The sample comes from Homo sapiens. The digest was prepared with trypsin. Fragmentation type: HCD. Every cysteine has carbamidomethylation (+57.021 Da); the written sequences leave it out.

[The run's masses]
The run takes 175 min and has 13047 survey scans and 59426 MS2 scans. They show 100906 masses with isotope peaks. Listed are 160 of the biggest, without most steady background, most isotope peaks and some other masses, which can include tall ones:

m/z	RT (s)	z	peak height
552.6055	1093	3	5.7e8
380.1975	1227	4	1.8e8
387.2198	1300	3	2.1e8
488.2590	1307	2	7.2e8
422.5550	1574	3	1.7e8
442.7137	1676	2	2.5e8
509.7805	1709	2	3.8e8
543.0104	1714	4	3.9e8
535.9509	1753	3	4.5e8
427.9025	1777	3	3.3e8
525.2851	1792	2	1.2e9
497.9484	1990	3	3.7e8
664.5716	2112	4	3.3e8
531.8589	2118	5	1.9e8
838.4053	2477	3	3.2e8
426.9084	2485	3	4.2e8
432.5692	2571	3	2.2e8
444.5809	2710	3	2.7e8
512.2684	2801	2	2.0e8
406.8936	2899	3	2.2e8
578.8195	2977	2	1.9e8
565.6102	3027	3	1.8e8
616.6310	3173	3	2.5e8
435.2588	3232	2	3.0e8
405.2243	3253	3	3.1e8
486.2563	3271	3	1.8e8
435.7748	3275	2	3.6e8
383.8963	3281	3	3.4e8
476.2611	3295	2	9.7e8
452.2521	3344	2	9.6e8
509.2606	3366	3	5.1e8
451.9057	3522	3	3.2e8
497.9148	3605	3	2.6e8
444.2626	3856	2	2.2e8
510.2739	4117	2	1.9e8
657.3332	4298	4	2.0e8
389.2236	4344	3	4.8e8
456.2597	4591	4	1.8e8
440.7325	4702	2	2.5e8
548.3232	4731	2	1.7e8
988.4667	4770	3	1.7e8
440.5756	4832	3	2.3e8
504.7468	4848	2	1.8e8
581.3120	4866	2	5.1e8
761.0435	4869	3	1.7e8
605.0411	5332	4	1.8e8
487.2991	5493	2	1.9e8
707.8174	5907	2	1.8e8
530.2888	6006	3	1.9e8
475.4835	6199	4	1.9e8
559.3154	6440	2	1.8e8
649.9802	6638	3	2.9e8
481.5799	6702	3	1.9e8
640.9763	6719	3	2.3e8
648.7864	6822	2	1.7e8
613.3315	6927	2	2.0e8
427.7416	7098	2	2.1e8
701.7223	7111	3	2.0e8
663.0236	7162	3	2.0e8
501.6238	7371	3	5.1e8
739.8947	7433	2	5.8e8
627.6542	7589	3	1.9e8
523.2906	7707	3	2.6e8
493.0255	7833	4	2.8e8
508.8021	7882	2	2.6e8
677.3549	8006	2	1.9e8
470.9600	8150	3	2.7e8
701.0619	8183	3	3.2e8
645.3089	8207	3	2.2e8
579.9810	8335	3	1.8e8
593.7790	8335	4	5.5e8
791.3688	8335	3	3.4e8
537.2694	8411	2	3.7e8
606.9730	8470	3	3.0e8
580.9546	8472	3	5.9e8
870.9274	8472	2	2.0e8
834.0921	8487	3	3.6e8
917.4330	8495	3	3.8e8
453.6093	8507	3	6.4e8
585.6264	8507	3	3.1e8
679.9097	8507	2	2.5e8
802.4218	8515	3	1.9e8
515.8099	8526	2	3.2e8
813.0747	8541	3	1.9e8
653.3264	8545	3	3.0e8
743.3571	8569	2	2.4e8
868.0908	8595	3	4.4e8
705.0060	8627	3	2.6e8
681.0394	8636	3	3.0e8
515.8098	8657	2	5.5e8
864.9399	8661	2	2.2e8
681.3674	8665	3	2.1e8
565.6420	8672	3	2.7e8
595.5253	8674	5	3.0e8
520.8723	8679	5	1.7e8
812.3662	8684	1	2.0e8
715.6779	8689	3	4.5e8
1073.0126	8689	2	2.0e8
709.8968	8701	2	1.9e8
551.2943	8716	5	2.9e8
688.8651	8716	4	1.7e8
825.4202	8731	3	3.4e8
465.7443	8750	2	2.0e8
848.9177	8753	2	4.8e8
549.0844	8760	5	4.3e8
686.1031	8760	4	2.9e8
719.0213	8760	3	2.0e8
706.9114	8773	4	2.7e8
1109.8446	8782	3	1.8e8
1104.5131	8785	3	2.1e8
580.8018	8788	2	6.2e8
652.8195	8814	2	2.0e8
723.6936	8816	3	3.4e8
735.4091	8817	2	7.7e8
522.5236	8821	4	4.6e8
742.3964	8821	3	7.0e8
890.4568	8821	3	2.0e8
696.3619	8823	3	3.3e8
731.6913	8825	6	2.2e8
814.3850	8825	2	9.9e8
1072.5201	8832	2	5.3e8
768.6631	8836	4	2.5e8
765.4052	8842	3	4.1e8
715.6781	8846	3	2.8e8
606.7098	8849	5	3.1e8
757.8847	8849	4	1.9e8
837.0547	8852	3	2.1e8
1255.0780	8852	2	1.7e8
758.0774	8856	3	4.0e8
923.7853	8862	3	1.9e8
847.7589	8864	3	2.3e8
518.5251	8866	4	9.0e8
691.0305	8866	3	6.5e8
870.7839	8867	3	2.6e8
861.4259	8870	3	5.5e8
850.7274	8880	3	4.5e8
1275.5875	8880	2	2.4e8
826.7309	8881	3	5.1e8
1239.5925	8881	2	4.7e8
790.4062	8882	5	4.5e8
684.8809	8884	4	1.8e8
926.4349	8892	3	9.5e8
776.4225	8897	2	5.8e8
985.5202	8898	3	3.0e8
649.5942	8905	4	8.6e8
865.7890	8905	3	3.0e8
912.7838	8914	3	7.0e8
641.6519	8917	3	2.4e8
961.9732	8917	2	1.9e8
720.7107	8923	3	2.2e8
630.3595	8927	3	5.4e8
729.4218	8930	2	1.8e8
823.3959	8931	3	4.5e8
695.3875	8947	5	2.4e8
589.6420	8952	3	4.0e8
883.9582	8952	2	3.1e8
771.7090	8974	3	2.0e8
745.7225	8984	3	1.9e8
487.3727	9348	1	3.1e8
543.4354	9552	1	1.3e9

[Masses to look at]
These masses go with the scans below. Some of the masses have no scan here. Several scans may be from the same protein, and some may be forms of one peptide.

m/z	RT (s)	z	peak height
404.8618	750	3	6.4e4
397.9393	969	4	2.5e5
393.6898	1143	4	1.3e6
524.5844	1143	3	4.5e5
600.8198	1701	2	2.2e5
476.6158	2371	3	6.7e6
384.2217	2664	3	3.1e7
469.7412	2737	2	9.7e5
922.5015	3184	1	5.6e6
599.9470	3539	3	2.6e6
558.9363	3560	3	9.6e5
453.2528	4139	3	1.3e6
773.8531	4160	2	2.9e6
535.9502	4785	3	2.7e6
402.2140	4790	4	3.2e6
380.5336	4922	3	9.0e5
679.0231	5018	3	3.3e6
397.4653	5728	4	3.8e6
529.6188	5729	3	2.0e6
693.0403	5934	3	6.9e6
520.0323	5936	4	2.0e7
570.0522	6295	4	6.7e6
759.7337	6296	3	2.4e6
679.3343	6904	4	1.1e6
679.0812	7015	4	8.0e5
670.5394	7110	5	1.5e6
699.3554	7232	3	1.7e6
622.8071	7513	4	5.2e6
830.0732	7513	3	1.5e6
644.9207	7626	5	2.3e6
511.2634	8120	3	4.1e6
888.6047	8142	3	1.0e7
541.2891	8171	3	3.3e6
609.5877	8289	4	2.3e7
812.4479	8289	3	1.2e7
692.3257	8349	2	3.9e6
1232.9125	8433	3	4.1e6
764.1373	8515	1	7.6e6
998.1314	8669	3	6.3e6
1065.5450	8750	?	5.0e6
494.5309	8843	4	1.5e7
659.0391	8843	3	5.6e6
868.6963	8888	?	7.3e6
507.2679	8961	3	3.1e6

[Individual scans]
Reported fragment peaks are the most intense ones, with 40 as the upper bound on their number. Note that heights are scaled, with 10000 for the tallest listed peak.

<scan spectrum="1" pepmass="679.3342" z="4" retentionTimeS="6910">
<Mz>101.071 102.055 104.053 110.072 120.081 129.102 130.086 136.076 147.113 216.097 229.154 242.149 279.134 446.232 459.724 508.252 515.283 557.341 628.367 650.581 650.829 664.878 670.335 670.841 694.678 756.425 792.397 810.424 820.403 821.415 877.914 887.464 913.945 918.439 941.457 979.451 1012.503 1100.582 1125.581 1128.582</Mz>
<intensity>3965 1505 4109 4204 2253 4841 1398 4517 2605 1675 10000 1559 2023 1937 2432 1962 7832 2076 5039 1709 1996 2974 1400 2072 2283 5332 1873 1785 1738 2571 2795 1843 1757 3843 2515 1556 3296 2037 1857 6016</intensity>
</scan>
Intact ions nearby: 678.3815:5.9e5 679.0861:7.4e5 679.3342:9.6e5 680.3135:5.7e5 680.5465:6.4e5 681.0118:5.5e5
Proposed sequence: KDSALIQMADGNQSQLAMNHLNGQK picked at isotope +2 [0.98]
From: Polypyrimidine tract-binding protein 2 (PTBP2, Q9UKA9)
Marked peaks:
101.071 → imm(Q)
104.053 → imm(M)
110.072 → imm(H)
129.102 → y1-H2O
130.086 → y1-NH3
147.113 → y1
216.097 → internal-QS
242.149 → internal-IQ
446.232 → y4
515.283 → b5
628.367 → b6
670.841 → y12^2
756.425 → b7
810.424 → y7
820.403 → y15^2
877.914 → y16^2
887.464 → b8
941.457 → y8
1012.503 → y9
1125.581 → y10

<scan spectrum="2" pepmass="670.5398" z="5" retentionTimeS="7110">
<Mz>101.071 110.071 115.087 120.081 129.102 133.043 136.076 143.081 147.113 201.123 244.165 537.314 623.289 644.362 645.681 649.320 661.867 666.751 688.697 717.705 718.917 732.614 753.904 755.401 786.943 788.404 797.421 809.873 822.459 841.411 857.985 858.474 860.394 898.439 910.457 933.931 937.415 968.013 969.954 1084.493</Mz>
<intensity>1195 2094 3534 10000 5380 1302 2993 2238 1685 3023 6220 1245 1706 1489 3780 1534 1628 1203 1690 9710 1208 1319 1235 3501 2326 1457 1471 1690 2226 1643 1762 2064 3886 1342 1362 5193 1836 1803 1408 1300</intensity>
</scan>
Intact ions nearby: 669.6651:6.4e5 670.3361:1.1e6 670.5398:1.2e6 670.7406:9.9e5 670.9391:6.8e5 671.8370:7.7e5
Proposed sequence: KYQTQCQFLSEGYAAHLAALEASHRSRPK picked at isotope +1 [0.90]
From: Membrane-associated phosphatidylinositol transfer protein 3 (PITPNM3, Q9BZ71)
Marked peaks:
101.071 → imm(Q)
110.071 → imm(H)
115.087 → internal-AA-CO
120.081 → imm(F)
129.102 → y1-H2O
133.043 → imm(C(cam))
136.076 → imm(Y)
143.081 → internal-AA
147.113 → y1
201.123 → internal-LS
244.165 → y2
645.681 → y18^3
649.320 → b5
661.867 → y12^2
688.697 → y19^3
717.705 → y20^3
755.401 → y21^3
786.943 → y14^2
822.459 → y15^2
857.985 → y16^2
937.415 → b7
968.013 → y18^2
1084.493 → b8

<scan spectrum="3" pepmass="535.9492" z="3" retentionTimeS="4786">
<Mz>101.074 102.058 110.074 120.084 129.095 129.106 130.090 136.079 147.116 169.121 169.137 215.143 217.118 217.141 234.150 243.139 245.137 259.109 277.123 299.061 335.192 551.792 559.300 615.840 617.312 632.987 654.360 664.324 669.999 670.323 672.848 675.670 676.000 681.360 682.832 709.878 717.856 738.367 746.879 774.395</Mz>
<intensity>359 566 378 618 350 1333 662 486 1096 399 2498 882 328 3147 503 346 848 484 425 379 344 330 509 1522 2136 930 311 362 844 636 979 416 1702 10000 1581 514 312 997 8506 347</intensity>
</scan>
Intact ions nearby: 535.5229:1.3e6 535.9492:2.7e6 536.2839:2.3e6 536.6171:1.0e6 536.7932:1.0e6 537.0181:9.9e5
Proposed sequence: IMMLCEARRAVQK [0.90]
From: Translation factor GUF1, mitochondrial (GUF1, Q8N442)
Marked peaks:
559.300 → y9^2
615.840 → y10^2
672.848 → y11-NH3^2
681.360 → y11^2
738.367 → y12-NH3^2
746.879 → y12^2

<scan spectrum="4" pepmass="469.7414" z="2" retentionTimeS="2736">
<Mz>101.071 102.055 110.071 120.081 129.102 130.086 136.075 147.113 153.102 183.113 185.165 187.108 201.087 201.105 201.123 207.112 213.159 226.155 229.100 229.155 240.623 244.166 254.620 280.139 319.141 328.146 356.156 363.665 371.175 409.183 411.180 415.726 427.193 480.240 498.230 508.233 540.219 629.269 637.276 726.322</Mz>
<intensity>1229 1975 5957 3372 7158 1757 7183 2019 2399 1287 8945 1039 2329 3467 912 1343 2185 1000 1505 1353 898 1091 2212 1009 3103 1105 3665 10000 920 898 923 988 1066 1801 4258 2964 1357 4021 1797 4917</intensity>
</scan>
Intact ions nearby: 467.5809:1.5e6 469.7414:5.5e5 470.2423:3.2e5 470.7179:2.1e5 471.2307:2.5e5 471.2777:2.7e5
Proposed sequence: LVPMAAHEA [0.99]
From: Tyrosine-protein phosphatase non-receptor type 23 (PTPN23, Q9H3S7)
Marked peaks:
102.055 → imm(E)
110.071 → imm(H)
185.165 → a2
201.087 → y2-H2O
201.105 → internal-PM-CO
213.159 → b2
229.100 → internal-PM
280.139 → internal-AAH
356.156 → y3
363.665 → y7^2
371.175 → internal-PMAA
409.183 → y4-H2O
411.180 → internal-MAAH
427.193 → y4
498.230 → y5
508.233 → internal-PMAAH
629.269 → y6
637.276 → internal-PMAAHE
726.322 → y7

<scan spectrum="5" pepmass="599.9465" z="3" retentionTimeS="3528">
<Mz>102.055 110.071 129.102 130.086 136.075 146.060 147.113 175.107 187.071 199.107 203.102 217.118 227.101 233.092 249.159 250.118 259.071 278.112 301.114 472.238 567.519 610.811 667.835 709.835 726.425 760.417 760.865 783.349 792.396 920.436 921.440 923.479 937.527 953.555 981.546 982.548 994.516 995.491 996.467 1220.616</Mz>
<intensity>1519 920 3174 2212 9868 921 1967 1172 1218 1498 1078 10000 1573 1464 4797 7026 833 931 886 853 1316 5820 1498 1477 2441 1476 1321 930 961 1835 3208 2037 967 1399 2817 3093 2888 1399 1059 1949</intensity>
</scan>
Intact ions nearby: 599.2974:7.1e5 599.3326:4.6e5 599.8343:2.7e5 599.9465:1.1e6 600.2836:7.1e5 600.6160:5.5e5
Proposed sequence: NYGENPEAYNEELKK [0.99]
From: Tyrosine-protein phosphatase non-receptor type 23 (PTPN23, Q9H3S7)
Marked peaks:
102.055 → imm(E)
129.102 → y1-H2O
130.086 → y1-NH3
136.075 → imm(Y)
147.113 → y1
187.071 → internal-GE
199.107 → internal-PE-CO
227.101 → internal-PE
250.118 → a2
278.112 → b2
301.114 → internal-GEN
610.811 → y10^2
667.835 → y11^2
760.417 → y6
760.865 → y13^2
923.479 → y7
994.516 → y8
1220.616 → y10

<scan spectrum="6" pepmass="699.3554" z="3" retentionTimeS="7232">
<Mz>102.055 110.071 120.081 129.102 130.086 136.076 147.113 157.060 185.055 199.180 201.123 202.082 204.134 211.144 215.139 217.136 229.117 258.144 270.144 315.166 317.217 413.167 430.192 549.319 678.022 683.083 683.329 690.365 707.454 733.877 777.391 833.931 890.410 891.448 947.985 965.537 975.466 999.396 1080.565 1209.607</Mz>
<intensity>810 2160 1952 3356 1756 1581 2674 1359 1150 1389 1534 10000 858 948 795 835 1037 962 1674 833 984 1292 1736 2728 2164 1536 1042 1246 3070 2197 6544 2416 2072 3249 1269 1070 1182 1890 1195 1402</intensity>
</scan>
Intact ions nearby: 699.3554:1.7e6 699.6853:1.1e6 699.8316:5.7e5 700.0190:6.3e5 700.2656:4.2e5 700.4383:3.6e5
Proposed sequence: SNIDISSGLEDEEPKRPLP [0.99]
From: Membrane-associated phosphatidylinositol transfer protein 3 (PITPNM3, Q9BZ71)
Marked peaks:
102.055 → imm(E)
185.055 → b2-NH3
201.123 → internal-IS
202.082 → b2
211.144 → y2-H2O
229.117 → internal-ID
258.144 → internal-SGL
315.166 → b3
413.167 → b4-NH3
430.192 → b4
690.365 → y12^2
707.454 → y6
733.877 → y13^2
777.391 → y14^2
833.931 → y15^2
891.448 → y16^2
947.985 → y17^2
965.537 → y8
1080.565 → y9
1209.607 → y10

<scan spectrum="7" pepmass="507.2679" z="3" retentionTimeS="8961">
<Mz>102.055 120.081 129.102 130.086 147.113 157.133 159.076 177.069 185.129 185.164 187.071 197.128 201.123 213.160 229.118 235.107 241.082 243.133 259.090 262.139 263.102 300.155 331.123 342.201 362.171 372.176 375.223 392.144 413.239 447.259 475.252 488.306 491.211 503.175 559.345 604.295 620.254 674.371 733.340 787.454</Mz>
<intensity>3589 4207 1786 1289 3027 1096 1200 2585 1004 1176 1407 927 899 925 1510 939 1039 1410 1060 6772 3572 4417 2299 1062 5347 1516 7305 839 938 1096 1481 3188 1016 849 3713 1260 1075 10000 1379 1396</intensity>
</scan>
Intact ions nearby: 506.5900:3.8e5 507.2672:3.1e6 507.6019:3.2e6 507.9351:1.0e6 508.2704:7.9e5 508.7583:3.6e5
Proposed sequence: FDVIEEIDAIIDK [0.99]
From: AP-3 complex subunit mu-2 (AP3M2, P53677)
Marked peaks:
102.055 → imm(E)
120.081 → imm(F)
129.102 → y1-H2O
130.086 → y1-NH3
147.113 → y1
157.133 → internal-AI-CO
159.076 → internal-DA-CO
185.129 → internal-AI
185.164 → internal-VI-CO
187.071 → internal-DA
201.123 → internal-ID-CO
213.160 → internal-VI
229.118 → internal-ID
235.107 → a2
241.082 → internal-EE-H2O
243.133 → internal-IE
259.090 → internal-EE
262.139 → y2
263.102 → b2
300.155 → internal-IDA
342.201 → internal-VIE
362.171 → b3
372.176 → internal-IEE
375.223 → y3
413.239 → internal-IDAI
447.259 → a4
475.252 → b4
488.306 → y4
559.345 → y5
604.295 → b5
674.371 → y6
733.340 → b6
787.454 → y7

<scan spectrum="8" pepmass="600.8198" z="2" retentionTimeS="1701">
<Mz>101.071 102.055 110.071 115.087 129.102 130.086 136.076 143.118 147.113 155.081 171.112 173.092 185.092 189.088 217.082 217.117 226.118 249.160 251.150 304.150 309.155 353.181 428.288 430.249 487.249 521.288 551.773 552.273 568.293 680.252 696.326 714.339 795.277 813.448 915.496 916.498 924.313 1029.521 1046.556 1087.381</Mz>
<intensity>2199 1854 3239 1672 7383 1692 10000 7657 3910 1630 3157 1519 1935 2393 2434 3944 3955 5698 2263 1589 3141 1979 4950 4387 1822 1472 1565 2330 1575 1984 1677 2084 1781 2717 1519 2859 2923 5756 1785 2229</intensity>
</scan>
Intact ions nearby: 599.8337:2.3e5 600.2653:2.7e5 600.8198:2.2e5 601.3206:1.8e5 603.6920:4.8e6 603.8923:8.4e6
Proposed sequence: no reliable match

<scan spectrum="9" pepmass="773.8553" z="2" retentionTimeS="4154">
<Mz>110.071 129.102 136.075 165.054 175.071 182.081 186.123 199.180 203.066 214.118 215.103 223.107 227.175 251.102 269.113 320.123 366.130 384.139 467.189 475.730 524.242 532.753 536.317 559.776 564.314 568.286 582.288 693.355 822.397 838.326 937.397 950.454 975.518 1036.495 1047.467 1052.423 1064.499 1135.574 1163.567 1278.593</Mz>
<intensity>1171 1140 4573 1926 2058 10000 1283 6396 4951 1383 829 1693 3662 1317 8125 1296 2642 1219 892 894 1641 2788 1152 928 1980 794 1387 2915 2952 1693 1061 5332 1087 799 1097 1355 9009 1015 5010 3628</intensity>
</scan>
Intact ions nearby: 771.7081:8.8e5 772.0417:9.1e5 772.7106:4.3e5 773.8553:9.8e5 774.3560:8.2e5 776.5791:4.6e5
Proposed sequence: LLEAHEEQNVDSY [0.99]
From: Alpha-soluble NSF attachment protein (NAPA, P54920)
Marked peaks:
110.071 → imm(H)
136.075 → imm(Y)
175.071 → internal-DS-CO
182.081 → y1
186.123 → internal-NV-CO
199.180 → a2
203.066 → internal-DS
214.118 → internal-NV
215.103 → internal-VD
227.175 → b2
251.102 → y2-H2O
269.113 → y2
366.130 → y3-H2O
384.139 → y3
467.189 → internal-EAHE
475.730 → b8^2
524.242 → b9-NH3^2
532.753 → b9^2
536.317 → a5
564.314 → b5
582.288 → b10^2
693.355 → b6
822.397 → b7
950.454 → b8
1047.467 → b9-NH3
1064.499 → b9
1135.574 → a10
1163.567 → b10
1278.593 → b11

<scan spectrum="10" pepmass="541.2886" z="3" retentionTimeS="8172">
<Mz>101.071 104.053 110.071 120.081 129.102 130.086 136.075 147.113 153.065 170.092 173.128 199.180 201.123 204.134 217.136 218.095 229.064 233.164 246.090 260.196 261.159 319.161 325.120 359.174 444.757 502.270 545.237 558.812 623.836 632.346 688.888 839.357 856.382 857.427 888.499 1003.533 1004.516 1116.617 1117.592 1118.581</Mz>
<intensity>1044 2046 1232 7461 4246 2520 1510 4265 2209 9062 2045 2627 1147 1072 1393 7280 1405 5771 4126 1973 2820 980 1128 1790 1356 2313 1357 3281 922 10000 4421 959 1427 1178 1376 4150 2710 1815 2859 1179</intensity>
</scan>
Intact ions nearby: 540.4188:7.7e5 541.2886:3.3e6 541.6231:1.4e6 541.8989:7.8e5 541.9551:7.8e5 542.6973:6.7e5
Proposed sequence: NMIFIDQNRVMLK [0.99]
From: Translation factor GUF1, mitochondrial (GUF1, Q8N442)
Marked peaks:
101.071 → imm(Q)
104.053 → imm(M)
120.081 → imm(F)
129.102 → y1-H2O
130.086 → y1-NH3
147.113 → y1
218.095 → a2
229.064 → b2-NH3
233.164 → internal-IF-CO
246.090 → b2
260.196 → y2
261.159 → internal-IF
359.174 → b3
444.757 → y7^2
502.270 → y8^2
558.812 → y9^2
623.836 → y10-NH3^2
632.346 → y10^2
688.888 → y11^2
888.499 → y7
1003.533 → y8
1116.617 → y9

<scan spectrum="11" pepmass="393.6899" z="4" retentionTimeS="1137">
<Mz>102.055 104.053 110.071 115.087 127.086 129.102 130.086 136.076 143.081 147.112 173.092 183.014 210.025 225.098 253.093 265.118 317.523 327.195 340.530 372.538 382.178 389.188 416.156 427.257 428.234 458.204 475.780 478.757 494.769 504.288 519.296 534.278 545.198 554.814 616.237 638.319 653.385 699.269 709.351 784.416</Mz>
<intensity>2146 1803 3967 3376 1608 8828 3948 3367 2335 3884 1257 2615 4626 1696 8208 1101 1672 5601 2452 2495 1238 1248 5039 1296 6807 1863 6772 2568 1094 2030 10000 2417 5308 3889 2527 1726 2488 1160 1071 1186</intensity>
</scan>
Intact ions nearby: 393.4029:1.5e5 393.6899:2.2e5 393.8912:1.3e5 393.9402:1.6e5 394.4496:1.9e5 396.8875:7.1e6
Proposed sequence: DHYEATAMHRAAAK [0.99]
From: 26S proteasome non-ATPase regulatory subunit 10 (PSMD10, O75832)
Marked peaks:
102.055 → imm(E)
104.053 → imm(M)
110.071 → imm(H)
115.087 → internal-AA-CO
129.102 → y1-H2O
130.086 → y1-NH3
136.076 → imm(Y)
143.081 → internal-AA
147.112 → y1
173.092 → internal-AT
225.098 → a2
253.093 → b2
327.195 → y6^2
389.188 → p-H2O^4
416.156 → b3
428.234 → y8^2
478.757 → y9^2
545.198 → b4
616.237 → b5
653.385 → y6
699.269 → b6-H2O
784.416 → y7

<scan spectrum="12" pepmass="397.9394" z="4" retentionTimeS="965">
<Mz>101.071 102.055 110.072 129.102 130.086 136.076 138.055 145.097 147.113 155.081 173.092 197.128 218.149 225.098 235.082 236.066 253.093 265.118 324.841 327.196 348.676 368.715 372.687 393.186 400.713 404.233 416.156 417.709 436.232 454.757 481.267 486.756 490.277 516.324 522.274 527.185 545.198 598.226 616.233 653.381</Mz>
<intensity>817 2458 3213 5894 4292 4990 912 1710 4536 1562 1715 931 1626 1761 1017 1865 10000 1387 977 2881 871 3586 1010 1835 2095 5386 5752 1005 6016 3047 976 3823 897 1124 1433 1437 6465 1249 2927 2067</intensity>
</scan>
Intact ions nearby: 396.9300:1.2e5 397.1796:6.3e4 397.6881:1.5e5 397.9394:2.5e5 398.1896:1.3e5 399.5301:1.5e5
Proposed sequence: DHYEATAM[Oxidation]HRAAAK picked at isotope +1 [0.99]
From: 26S proteasome non-ATPase regulatory subunit 10 (PSMD10, O75832)
Marked peaks:
102.055 → imm(E)
110.072 → imm(H)
129.102 → y1-H2O
130.086 → y1-NH3
136.076 → imm(Y)
145.097 → y3^2
147.113 → y1
155.081 → internal-AT-H2O
173.092 → internal-AT
218.149 → y2
225.098 → a2
235.082 → b2-H2O
253.093 → b2
324.841 → y9^3
327.196 → y6^2
368.715 → y7-CH4SO^2
393.186 → p-H2O^4
400.713 → y7^2
404.233 → y8-CH4SO^2
416.156 → b3
436.232 → y8^2
454.757 → y9-CH4SO^2
486.756 → y9^2
490.277 → y10-CH4SO^2
516.324 → y5
522.274 → y10^2
527.185 → b4-H2O
545.198 → b4
598.226 → b5-H2O
616.233 → b5
653.381 → y6

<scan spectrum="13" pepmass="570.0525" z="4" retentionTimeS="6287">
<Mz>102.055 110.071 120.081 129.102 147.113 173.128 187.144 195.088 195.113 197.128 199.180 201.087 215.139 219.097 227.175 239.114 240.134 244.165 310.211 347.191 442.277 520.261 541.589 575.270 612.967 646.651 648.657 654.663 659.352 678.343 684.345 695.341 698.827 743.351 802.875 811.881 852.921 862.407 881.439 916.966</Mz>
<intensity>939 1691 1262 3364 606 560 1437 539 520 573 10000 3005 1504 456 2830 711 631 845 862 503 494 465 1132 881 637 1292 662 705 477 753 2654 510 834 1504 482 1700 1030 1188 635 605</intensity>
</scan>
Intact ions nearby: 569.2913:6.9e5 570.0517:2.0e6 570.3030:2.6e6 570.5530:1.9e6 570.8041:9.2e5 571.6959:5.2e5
Proposed sequence: LILTLTHGTAVCTRTYEKEA [0.90]
From: Fatty acid-binding protein, heart (FABP3, P05413)
Marked peaks:
102.055 → imm(E)
110.071 → imm(H)
187.144 → internal-LT-CO
195.088 → internal-HG
197.128 → internal-LT-H2O
199.180 → a2
201.087 → y2-H2O
215.139 → internal-LT
219.097 → y2
227.175 → b2
239.114 → internal-TH
347.191 → y3
541.589 → y14^3
575.270 → y15^3
612.967 → y16^3
646.651 → y17^3
684.345 → y18^3
743.351 → y13^2
802.875 → y14-H2O^2
811.881 → y14^2
862.407 → y15^2

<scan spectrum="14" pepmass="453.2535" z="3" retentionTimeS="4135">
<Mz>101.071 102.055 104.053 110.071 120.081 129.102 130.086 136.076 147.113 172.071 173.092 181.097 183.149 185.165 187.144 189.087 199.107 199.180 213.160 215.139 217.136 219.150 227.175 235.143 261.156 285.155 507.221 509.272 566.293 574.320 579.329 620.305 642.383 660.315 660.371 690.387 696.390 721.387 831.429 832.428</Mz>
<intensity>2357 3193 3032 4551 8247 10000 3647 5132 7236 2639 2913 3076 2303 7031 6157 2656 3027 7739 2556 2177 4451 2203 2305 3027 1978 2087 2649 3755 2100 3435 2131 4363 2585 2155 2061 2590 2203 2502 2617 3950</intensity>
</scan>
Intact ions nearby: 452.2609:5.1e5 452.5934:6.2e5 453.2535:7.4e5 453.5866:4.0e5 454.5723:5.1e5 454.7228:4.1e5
Proposed sequence: IINPAQFPDKSK [0.90]
From: Translation factor GUF1, mitochondrial (GUF1, Q8N442)
Marked peaks:
101.071 → imm(Q)
120.081 → imm(F)
129.102 → y1-H2O
130.086 → y1-NH3
147.113 → y1
199.180 → a2
227.175 → b2
509.272 → y9^2
566.293 → y10^2
574.320 → y5
721.387 → y6
831.429 → y7-H2O

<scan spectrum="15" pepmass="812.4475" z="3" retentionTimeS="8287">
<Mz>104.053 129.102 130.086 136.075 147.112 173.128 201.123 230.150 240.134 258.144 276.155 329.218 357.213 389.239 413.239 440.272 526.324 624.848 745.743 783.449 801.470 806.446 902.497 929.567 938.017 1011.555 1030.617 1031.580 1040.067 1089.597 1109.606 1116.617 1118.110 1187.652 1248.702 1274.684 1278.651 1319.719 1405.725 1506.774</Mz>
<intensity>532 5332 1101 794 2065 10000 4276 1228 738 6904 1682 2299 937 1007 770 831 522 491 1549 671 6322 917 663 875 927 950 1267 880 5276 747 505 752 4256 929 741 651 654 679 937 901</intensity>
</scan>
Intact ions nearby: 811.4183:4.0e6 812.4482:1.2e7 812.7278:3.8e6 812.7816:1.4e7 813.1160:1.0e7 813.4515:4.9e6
Proposed sequence: SLGVGFATRQVASMTKPTTIIEK [0.99]
From: Fatty acid-binding protein, heart (FABP3, P05413)
Marked peaks:
104.053 → imm(M)
129.102 → y1-H2O
130.086 → y1-NH3
147.112 → y1
173.128 → a2
201.123 → b2
230.150 → a3
240.134 → b3-H2O
258.144 → b3
276.155 → y2
329.218 → a4
357.213 → b4
389.239 → y3
413.239 → internal-PTTI
526.324 → internal-PTTII
624.848 → y11^2
745.743 → y21^3
801.470 → y7
806.446 → p-H2O^3
902.497 → y16^2
929.567 → y8
938.017 → y17^2
1011.555 → y18^2
1030.617 → y9
1040.067 → y19^2
1089.597 → y20^2
1109.606 → y21-NH3^2
1116.617 → b11
1118.110 → y21^2
1187.652 → b12
1274.684 → b13
1319.719 → y12
1405.725 → b14
1506.774 → b15

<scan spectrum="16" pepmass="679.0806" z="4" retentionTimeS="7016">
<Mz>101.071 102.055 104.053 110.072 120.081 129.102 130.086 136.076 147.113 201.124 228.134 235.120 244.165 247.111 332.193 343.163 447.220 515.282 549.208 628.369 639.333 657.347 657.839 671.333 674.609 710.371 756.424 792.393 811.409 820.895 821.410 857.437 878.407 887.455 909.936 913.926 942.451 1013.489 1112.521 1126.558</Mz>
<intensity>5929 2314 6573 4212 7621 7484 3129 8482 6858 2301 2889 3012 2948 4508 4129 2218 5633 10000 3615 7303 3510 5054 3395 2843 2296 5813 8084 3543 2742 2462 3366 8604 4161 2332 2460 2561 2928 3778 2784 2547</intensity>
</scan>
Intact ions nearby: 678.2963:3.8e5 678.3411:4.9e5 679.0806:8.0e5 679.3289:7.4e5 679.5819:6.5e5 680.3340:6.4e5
Proposed sequence: KDSALIQMADGNQSQLAMNHLN[Deamidated]GQK [0.98]
From: Polypyrimidine tract-binding protein 2 (PTBP2, Q9UKA9)
Marked peaks:
101.071 → imm(Q)
104.053 → imm(M)
110.072 → imm(H)
129.102 → y1-H2O
130.086 → y1-NH3
147.113 → y1
332.193 → y3
447.220 → y4
515.282 → b5
628.369 → b6
671.333 → y12^2
756.424 → b7
811.409 → y7
820.895 → y15^2
878.407 → y16^2
913.926 → y17^2
942.451 → y8
1013.489 → y9
1126.558 → y10

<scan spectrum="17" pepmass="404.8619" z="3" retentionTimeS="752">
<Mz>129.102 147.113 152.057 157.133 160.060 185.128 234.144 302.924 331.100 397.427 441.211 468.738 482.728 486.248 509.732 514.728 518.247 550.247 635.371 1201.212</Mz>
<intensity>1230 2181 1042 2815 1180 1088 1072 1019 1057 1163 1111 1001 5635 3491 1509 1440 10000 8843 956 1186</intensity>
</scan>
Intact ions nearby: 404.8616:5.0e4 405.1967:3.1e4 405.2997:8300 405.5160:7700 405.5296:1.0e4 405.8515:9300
Proposed sequence: LAM[Oxidation]TREM[Oxidation]NSK [0.99]
From: Protein kinase C and casein kinase substrate in neurons protein 1 (PACSIN1, Q9BY11)
Marked peaks:
129.102 → y1-H2O
147.113 → y1
157.133 → a2
185.128 → b2
234.144 → y2
441.211 → y7^2
482.728 → y8-CH4SO^2
514.728 → y8^2
518.247 → y9-CH4SO^2
550.247 → y9^2

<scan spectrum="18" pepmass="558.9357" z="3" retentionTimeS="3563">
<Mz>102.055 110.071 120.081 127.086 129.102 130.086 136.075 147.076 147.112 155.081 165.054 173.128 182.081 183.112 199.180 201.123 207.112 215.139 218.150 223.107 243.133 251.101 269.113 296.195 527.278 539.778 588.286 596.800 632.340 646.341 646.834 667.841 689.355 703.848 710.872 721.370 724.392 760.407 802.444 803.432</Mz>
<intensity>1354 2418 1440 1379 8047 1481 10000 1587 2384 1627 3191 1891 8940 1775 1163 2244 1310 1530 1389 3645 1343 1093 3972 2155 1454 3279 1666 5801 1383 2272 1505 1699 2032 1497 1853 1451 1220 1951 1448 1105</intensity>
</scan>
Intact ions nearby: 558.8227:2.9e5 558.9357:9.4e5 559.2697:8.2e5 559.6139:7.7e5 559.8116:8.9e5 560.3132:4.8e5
Against scan 9, the neutral mass is about 128.09 Da heavier. Recurring here: that scan's y1 and y2. Moved by the same mass, divided by the ion's charge: scan 9's b8^2 to 539.778 (b9^2 here), b9^2 to 596.800 (b10^2 here), b10^2 to 646.341 (b11^2 here).
Proposed sequence: KLLEAHEEQNVDSY [0.90]
From: Alpha-soluble NSF attachment protein (NAPA, P54920)
Marked peaks:
102.055 → imm(E)
110.071 → imm(H)
136.075 → imm(Y)
182.081 → y1
215.139 → internal-LE-CO
243.133 → internal-LE
251.101 → y2-H2O
269.113 → y2
539.778 → b9^2
588.286 → b10-NH3^2
596.800 → b10^2
646.341 → b11^2
703.848 → b12^2
803.432 → b7-H2O

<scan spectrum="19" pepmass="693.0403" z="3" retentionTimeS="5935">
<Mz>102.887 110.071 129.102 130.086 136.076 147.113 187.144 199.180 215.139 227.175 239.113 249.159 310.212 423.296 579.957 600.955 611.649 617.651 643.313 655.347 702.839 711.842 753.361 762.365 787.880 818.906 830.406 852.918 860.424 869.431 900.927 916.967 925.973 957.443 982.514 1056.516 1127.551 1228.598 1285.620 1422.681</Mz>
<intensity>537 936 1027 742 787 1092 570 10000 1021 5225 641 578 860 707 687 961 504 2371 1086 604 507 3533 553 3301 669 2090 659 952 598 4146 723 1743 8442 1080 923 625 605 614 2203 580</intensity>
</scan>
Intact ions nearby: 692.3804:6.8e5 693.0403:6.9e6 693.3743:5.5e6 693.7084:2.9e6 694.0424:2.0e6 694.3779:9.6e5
Against scan 13, this peptide measures about 200.08 Da lighter. Recurring here: that scan's b2. Moved by the same mass, divided by the ion's charge: scan 13's y3 to 147.113 (y1 here), y13^2 to 643.313 (y11^2 here), y14^2 to 711.842 (y12^2 here), y15^2 to 762.365 (y13^2 here), y17^3 to 579.957 (y15^3 here).
Proposed sequence: LILTLTHGTAVCTRTYEK [0.99]
From: Fatty acid-binding protein, heart (FABP3, P05413)
Marked peaks:
110.071 → imm(H)
129.102 → y1-H2O
130.086 → y1-NH3
136.076 → imm(Y)
147.113 → y1
187.144 → internal-LT-CO
199.180 → a2
215.139 → internal-LT
227.175 → b2
239.113 → internal-TH
423.296 → b4-H2O
579.957 → y15^3
617.651 → y16^3
643.313 → y11^2
655.347 → y17^3
702.839 → y12-H2O^2
711.842 → y12^2
753.361 → y13-H2O^2
762.365 → y13^2
818.906 → y14^2
860.424 → y15-H2O^2
869.431 → y15^2
916.967 → y16-H2O^2
925.973 → y16^2
957.443 → y7
982.514 → y17^2
1056.516 → y8
1127.551 → y9
1228.598 → y10
1285.620 → y11
1422.681 → y12

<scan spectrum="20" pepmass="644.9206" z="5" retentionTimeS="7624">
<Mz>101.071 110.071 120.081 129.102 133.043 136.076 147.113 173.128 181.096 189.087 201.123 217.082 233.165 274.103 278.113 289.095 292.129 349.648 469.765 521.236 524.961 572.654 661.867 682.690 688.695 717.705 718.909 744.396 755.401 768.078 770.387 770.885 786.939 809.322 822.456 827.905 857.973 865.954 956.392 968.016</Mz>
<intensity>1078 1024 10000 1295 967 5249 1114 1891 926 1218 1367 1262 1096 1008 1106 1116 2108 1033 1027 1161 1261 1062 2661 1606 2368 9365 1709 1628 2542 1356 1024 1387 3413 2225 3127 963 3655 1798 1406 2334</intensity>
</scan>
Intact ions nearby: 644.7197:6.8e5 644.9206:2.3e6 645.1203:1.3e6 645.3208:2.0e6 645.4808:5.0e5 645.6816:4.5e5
Proposed sequence: YQTQCQFLSEGYAAHLAALEASHRSRPK picked at isotope +1 [0.90]
From: Membrane-associated phosphatidylinositol transfer protein 3 (PITPNM3, Q9BZ71)
Marked peaks:
101.071 → imm(Q)
110.071 → imm(H)
120.081 → imm(F)
129.102 → y1-H2O
133.043 → imm(C(cam))
136.076 → imm(Y)
147.113 → y1
173.128 → internal-LS-CO
189.087 → internal-SE-CO
201.123 → internal-LS
217.082 → internal-SE
274.103 → internal-SEG
289.095 → internal-QC
292.129 → b2
469.765 → y8^2
521.236 → b4
524.961 → y14^3
661.867 → y12^2
688.695 → y19^3
717.705 → y20^3
755.401 → y21^3
786.939 → y14^2
809.322 → b6
822.456 → y15^2
857.973 → y16^2
956.392 → b7
968.016 → y18^2

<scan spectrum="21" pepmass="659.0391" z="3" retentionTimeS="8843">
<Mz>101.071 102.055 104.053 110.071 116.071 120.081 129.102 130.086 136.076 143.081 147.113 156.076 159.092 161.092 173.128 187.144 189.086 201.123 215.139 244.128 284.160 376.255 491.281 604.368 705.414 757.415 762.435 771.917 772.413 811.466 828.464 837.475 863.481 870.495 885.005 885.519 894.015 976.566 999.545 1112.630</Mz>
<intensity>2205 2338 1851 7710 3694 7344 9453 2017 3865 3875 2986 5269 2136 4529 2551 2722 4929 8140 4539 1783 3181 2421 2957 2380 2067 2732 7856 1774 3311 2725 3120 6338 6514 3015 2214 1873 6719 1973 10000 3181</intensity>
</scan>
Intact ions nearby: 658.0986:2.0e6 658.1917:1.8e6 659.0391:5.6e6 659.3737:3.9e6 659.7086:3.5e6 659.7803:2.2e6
Proposed sequence: STLADRLLELTGTIDKTK [0.99]
From: Translation factor GUF1, mitochondrial (GUF1, Q8N442)
Marked peaks:
102.055 → imm(E)
116.071 → y2-NH3^2
129.102 → y1-H2O
130.086 → y1-NH3
147.113 → y1
161.092 → a2
187.144 → internal-TL-CO
189.086 → b2
215.139 → internal-TL
244.128 → internal-DK
284.160 → b3-H2O
376.255 → y3
491.281 → y4
604.368 → y5
705.414 → y6
757.415 → b7
762.435 → y7
828.464 → y15-H2O^2
837.475 → y15^2
863.481 → y8
870.495 → b8
885.005 → y16-H2O^2
894.015 → y16^2
976.566 → y9
999.545 → b9
1112.630 → b10

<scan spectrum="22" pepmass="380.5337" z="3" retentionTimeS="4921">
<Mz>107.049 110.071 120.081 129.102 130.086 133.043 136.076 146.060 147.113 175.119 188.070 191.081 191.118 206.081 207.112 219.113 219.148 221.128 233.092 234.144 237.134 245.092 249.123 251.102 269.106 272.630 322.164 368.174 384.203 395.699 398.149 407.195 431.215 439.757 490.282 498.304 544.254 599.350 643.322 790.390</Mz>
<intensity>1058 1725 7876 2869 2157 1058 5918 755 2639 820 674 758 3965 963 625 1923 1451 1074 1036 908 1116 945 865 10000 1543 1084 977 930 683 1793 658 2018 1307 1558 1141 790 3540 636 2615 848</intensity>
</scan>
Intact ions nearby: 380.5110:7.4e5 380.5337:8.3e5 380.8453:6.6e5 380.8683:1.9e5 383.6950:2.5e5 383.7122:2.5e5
Proposed sequence: CTLRIDFSK [0.85]
From: Polypyrimidine tract-binding protein 2 (PTBP2, Q9UKA9) (or a close relative)
Marked peaks:
120.081 → imm(F)
129.102 → y1-H2O
130.086 → y1-NH3
133.043 → a1
147.113 → y1
234.144 → y2
439.757 → y7^2
490.282 → y8^2
498.304 → internal-LRID

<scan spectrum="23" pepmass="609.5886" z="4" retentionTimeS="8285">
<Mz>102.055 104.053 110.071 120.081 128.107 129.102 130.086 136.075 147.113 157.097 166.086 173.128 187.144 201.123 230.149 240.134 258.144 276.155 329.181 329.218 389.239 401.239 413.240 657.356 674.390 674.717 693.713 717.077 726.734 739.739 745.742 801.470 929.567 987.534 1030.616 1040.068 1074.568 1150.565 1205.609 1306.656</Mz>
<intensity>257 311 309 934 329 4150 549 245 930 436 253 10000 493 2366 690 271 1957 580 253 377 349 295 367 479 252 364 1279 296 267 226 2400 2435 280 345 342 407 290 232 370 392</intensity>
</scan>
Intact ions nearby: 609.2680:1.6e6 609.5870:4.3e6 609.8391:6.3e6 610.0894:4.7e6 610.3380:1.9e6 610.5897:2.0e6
The same neutral mass as scan 15, in a different charge state and at about the same time. The peaks in common include scan 15's y1, y2, y3, y7, y8, y9, y19^2 and y21^3.
Proposed sequence: SLGVGFATRQVASMTKPTTIIEK [0.90]
From: Fatty acid-binding protein, heart (FABP3, P05413)
Marked peaks:
102.055 → imm(E)
104.053 → imm(M)
120.081 → imm(F)
129.102 → y1-H2O
130.086 → y1-NH3
147.113 → y1
157.097 → internal-GV
173.128 → a2
201.123 → b2
230.149 → a3
240.134 → b3-H2O
258.144 → b3
276.155 → y2
389.239 → y3
401.239 → y7^2
413.240 → internal-PTTI
693.713 → y19^3
726.734 → y20^3
745.742 → y21^3
801.470 → y7
929.567 → y8
1030.616 → y9
1040.068 → y19^2

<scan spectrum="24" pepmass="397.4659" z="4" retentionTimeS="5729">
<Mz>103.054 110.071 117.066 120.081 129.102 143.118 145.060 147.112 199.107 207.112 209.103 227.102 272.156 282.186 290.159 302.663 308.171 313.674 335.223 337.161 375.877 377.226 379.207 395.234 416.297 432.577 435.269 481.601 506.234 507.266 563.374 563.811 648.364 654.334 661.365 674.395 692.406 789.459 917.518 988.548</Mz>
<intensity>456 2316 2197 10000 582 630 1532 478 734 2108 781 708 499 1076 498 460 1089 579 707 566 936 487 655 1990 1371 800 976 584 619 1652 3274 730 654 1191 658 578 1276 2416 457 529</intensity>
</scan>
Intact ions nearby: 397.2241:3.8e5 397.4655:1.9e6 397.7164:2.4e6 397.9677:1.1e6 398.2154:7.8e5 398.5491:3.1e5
Proposed sequence: GSFGLHAQPEFLRK [0.99]
From: Membrane-associated phosphatidylinositol transfer protein 3 (PITPNM3, Q9BZ71)
Marked peaks:
110.071 → imm(H)
117.066 → a2
120.081 → imm(F)
129.102 → y1-H2O
145.060 → b2
147.112 → y1
199.107 → internal-PE-CO
209.103 → internal-HA
227.102 → internal-PE
282.186 → y4^2
308.171 → internal-GLH
337.161 → internal-HAQ
375.877 → y9^3
379.207 → internal-GLHA
395.234 → y6^2
416.297 → y3
432.577 → y11^3
481.601 → y12^3
648.364 → y11^2
674.395 → y5-H2O
692.406 → y5
789.459 → y6
917.518 → y7
988.548 → y8

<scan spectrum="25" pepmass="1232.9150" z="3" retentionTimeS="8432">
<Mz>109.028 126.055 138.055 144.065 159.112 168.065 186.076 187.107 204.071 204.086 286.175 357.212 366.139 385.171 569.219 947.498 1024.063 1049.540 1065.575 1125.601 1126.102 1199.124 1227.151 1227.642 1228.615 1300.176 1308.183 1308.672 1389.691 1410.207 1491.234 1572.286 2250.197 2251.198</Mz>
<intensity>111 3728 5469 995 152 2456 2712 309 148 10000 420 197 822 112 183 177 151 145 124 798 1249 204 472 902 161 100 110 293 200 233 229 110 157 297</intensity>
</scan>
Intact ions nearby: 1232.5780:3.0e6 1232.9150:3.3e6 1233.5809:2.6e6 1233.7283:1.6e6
Proposed sequence: none found

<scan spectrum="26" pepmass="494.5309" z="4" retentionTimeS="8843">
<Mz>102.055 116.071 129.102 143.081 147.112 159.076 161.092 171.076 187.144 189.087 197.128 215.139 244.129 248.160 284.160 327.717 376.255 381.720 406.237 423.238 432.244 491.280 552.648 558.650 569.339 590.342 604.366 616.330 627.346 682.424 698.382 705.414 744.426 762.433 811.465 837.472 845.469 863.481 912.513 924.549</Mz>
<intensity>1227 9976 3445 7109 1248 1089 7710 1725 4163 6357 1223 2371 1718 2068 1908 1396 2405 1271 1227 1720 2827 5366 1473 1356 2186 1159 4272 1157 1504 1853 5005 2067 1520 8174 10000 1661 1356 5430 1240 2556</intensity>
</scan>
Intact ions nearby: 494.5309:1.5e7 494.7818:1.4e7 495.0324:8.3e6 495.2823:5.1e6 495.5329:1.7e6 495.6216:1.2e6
Same neutral mass as scan 21, in a different charge state and at about the same time. Recurring here: scan 21's y1, y3, y4, y5, y6, y7, y8 and y15^2.
Proposed sequence: STLADRLLELTGTIDKTK [0.99]
From: Translation factor GUF1, mitochondrial (GUF1, Q8N442)
Marked peaks:
102.055 → imm(E)
116.071 → y2-NH3^2
129.102 → y1-H2O
147.112 → y1
159.076 → internal-TG
161.092 → a2
171.076 → b2-H2O
187.144 → internal-TL-CO
189.087 → b2
197.128 → internal-TL-H2O
215.139 → internal-TL
244.129 → internal-DK
248.160 → y2
284.160 → b3-H2O
376.255 → y3
381.720 → y7^2
423.238 → y8-H2O^2
432.244 → y8^2
491.280 → y4
558.650 → y15^3
604.366 → y5
705.414 → y6
744.426 → y7-H2O
762.433 → y7
837.472 → y15^2
845.469 → y8-H2O
863.481 → y8

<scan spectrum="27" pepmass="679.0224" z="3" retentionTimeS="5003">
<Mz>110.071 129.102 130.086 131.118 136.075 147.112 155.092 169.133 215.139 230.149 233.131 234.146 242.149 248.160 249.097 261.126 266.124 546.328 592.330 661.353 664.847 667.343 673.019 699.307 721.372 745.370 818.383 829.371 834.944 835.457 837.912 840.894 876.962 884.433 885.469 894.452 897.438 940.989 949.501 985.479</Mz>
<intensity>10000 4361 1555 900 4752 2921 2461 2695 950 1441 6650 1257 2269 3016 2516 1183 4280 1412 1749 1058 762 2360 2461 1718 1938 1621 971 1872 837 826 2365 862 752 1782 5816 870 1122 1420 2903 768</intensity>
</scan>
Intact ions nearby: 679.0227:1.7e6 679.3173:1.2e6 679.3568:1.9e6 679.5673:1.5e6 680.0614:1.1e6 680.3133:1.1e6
Proposed sequence: HQTVQLPREGLDDQGLTK [0.99]
From: Polypyrimidine tract-binding protein 2 (PTBP2, Q9UKA9)
Marked peaks:
110.071 → imm(H)
129.102 → y1-H2O
130.086 → y1-NH3
147.112 → y1
215.139 → internal-LT
230.149 → y2-H2O
242.149 → internal-QL
248.160 → y2
249.097 → b2-NH3
266.124 → b2
546.328 → y5
661.353 → y6
664.847 → y12^2
673.019 → p-H2O^3
721.372 → y13^2
745.370 → b13^2
834.944 → y15^2
837.912 → b15^2
876.962 → y16-NH3^2
885.469 → y16^2
894.452 → b16^2
940.989 → y17-NH3^2
949.501 → y17^2

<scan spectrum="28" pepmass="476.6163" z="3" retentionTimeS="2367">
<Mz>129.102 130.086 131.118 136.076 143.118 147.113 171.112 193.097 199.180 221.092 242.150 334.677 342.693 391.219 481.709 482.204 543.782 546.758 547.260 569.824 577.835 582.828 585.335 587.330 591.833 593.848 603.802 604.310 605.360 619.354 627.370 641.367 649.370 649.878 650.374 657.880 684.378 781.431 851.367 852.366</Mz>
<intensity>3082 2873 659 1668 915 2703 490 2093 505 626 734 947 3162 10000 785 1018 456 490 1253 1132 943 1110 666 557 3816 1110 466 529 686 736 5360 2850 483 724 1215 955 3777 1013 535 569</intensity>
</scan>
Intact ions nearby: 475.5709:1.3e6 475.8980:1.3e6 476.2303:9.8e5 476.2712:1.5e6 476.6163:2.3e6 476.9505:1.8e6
Proposed sequence: LQVERERGITVK [0.90]
From: Translation factor GUF1, mitochondrial (GUF1, Q8N442)
Marked peaks:
129.102 → y1-H2O
130.086 → y1-NH3
147.113 → y1
242.150 → b2
582.828 → b10-H2O^2
585.335 → y10-NH3^2
591.833 → b10^2
593.848 → y10^2
641.367 → b11^2
649.370 → y11-NH3^2
657.880 → y11^2

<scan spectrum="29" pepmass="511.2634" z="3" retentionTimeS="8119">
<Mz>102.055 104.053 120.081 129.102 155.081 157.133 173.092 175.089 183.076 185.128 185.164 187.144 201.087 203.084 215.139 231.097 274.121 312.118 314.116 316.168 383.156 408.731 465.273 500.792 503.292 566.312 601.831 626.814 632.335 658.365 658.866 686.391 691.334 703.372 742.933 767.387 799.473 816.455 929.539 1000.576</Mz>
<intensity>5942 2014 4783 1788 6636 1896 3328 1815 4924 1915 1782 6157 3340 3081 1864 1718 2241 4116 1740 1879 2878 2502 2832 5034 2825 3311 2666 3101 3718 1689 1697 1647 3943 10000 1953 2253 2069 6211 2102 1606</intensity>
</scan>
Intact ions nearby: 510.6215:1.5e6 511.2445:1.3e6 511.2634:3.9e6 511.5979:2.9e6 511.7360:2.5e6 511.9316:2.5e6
Proposed sequence: EAEAMALLAEAERK [0.99]
From: Alpha-soluble NSF attachment protein (NAPA, P54920)
Marked peaks:
102.055 → a1
104.053 → imm(M)
129.102 → y1-H2O
157.133 → internal-AL-CO
173.092 → a2
175.089 → internal-AM-CO
183.076 → b2-H2O
185.128 → internal-AL
201.087 → b2
203.084 → internal-AM
274.121 → internal-AMA
312.118 → b3-H2O
316.168 → internal-MAL
383.156 → b4-H2O
408.731 → y7^2
465.273 → y8^2
500.792 → y9^2
503.292 → y4
566.312 → y10^2
601.831 → y11^2
632.335 → y5
703.372 → y6
816.455 → y7
929.539 → y8
1000.576 → y9

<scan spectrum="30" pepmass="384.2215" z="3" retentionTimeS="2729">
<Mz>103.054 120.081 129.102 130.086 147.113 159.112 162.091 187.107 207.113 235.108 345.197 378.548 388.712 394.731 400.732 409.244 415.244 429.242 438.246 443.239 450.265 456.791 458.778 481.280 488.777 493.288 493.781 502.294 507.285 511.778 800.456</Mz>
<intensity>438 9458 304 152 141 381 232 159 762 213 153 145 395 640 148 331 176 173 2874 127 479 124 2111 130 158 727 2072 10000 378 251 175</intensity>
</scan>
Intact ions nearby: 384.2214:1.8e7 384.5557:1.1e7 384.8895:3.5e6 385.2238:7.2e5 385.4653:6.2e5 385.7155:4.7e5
Proposed sequence: unidentified

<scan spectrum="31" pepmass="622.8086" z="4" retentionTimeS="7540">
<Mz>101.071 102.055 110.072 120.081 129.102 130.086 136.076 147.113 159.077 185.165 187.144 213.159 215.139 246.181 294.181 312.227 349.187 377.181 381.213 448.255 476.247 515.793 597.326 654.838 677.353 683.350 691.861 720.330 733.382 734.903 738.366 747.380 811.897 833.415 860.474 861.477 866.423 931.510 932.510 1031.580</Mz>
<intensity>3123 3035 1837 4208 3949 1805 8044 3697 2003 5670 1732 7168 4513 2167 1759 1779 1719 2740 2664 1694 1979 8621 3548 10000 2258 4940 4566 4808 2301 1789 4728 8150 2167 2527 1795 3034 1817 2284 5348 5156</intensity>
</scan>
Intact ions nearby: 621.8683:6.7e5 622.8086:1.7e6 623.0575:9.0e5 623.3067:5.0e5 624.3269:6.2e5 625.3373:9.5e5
Proposed sequence: GVRVRALYDYDGQEQDELSFK [0.99]
From: Protein kinase C and casein kinase substrate in neurons protein 1 (PACSIN1, Q9BY11)
Marked peaks:
101.071 → imm(Q)
102.055 → imm(E)
120.081 → imm(F)
129.102 → a2
130.086 → y1-NH3
136.076 → imm(Y)
147.113 → y1
294.181 → y2
381.213 → y3
515.793 → b9^2
597.326 → b10^2
654.838 → b11^2
683.350 → b12^2
738.366 → y6
747.380 → b13^2
811.897 → b14^2
866.423 → y7

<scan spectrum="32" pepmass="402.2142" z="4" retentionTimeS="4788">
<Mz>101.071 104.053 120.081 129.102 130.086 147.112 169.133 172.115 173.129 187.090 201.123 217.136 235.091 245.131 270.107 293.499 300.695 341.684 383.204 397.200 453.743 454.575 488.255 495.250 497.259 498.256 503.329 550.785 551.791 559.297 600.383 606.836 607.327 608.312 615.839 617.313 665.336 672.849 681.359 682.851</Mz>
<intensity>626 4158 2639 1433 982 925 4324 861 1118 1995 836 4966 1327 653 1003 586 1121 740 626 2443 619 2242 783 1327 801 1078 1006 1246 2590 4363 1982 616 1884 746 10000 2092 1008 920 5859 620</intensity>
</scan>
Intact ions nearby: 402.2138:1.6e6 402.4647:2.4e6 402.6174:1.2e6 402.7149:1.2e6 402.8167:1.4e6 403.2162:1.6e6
The same neutral mass as scan 3, at another charge and at about the same time. Shared peaks include that scan's y9^2, y10^2 and y11^2.
Proposed sequence: IMMLCEARRAVQK [0.90]
From: Translation factor GUF1, mitochondrial (GUF1, Q8N442)
Marked peaks:
101.071 → imm(Q)
104.053 → imm(M)
129.102 → y1-H2O
130.086 → y1-NH3
147.112 → y1
217.136 → a2
245.131 → b2
454.575 → y11^3
498.256 → y12^3
550.785 → y9-NH3^2
559.297 → y9^2
606.836 → y10-H2O^2
607.327 → y10-NH3^2
615.839 → y10^2
672.849 → y11-NH3^2
681.359 → y11^2

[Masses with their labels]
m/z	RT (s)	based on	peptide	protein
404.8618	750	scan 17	LAM[Oxidation]TREM[Oxidation]NSK	PACSIN1
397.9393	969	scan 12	DHYEATAM[Oxidation]HRAAAK picked at isotope +1	PSMD10
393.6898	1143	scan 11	DHYEATAMHRAAAK	PSMD10
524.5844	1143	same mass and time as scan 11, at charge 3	DHYEATAMHRAAAK	PSMD10
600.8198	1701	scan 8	no label	-
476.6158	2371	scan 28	LQVERERGITVK	GUF1
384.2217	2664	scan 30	no label	-
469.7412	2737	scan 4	LVPMAAHEA	PTPN23
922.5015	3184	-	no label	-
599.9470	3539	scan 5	NYGENPEAYNEELKK	PTPN23
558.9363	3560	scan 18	KLLEAHEEQNVDSY	NAPA
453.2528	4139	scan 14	IINPAQFPDKSK	GUF1
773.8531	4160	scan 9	LLEAHEEQNVDSY	NAPA
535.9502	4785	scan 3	IMMLCEARRAVQK	GUF1
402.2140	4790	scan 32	IMMLCEARRAVQK	GUF1
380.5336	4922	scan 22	CTLRIDFSK	PTBP2 (or a close relative)
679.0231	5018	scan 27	HQTVQLPREGLDDQGLTK	PTBP2
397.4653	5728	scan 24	GSFGLHAQPEFLRK	PITPNM3
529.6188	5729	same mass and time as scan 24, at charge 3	GSFGLHAQPEFLRK	PITPNM3
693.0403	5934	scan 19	LILTLTHGTAVCTRTYEK	FABP3
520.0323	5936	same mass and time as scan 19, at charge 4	LILTLTHGTAVCTRTYEK	FABP3
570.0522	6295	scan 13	LILTLTHGTAVCTRTYEKEA	FABP3
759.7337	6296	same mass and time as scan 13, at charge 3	LILTLTHGTAVCTRTYEKEA	FABP3
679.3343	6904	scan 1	KDSALIQMADGNQSQLAMNHLNGQK picked at isotope +2	PTBP2
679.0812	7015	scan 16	KDSALIQMADGNQSQLAMNHLN[Deamidated]GQK	PTBP2
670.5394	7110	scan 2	KYQTQCQFLSEGYAAHLAALEASHRSRPK picked at isotope +1	PITPNM3
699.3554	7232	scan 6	SNIDISSGLEDEEPKRPLP	PITPNM3
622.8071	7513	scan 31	GVRVRALYDYDGQEQDELSFK	PACSIN1
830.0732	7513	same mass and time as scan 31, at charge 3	GVRVRALYDYDGQEQDELSFK	PACSIN1
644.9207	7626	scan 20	YQTQCQFLSEGYAAHLAALEASHRSRPK picked at isotope +1	PITPNM3
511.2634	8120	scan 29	EAEAMALLAEAERK	NAPA
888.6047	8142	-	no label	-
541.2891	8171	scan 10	NMIFIDQNRVMLK	GUF1
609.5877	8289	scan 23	SLGVGFATRQVASMTKPTTIIEK	FABP3
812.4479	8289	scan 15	SLGVGFATRQVASMTKPTTIIEK	FABP3
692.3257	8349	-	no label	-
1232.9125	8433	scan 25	no label	-
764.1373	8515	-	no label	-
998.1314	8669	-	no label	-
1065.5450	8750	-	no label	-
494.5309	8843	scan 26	STLADRLLELTGTIDKTK	GUF1
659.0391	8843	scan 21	STLADRLLELTGTIDKTK	GUF1
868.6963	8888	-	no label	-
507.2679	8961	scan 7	FDVIEEIDAIIDK	AP3M2

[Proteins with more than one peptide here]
- Scans 1, 16, 22 and 27: 3 peptides of Polypyrimidine tract-binding protein 2 (PTBP2, Q9UKA9). These scans cover residues 248-256, 375-399 and 412-429 of its 531 residues. 1 of the peptides could also come from a close relative.
- Scans 2, 6, 20 and 24: 4 peptides of Membrane-associated phosphatidylinositol transfer protein 3 (PITPNM3, Q9BZ71). These scans cover residues 321-339, 867-895 and 906-919 of its 974 residues.
- Scans 3, 10, 14, 21, 26, 28 and 32: 5 peptides of Translation factor GUF1, mitochondrial (GUF1, Q8N442). These scans cover residues 82-99, 108-119, 454-465 and 488-513 of its 669 residues.
- Scans 4 and 5: 2 peptides of Tyrosine-protein phosphatase non-receptor type 23 (PTPN23, Q9H3S7). These scans cover residues 33-47 and 360-368 of its 1636 residues.
- Scans 9, 18 and 29: 3 peptides of Alpha-soluble NSF attachment protein (NAPA, P54920). These scans cover residues 7-20 and 246-259 of its 295 residues.
- Scans 13, 15, 19 and 23: 3 peptides of Fatty acid-binding protein, heart (FABP3, P05413). These scans cover residues 23-45 and 114-133 of its 133 residues.
- Scans 17 and 31: 2 peptides of Protein kinase C and casein kinase substrate in neurons protein 1 (PACSIN1, Q9BY11). These scans cover residues 169-178 and 387-407 of its 444 residues.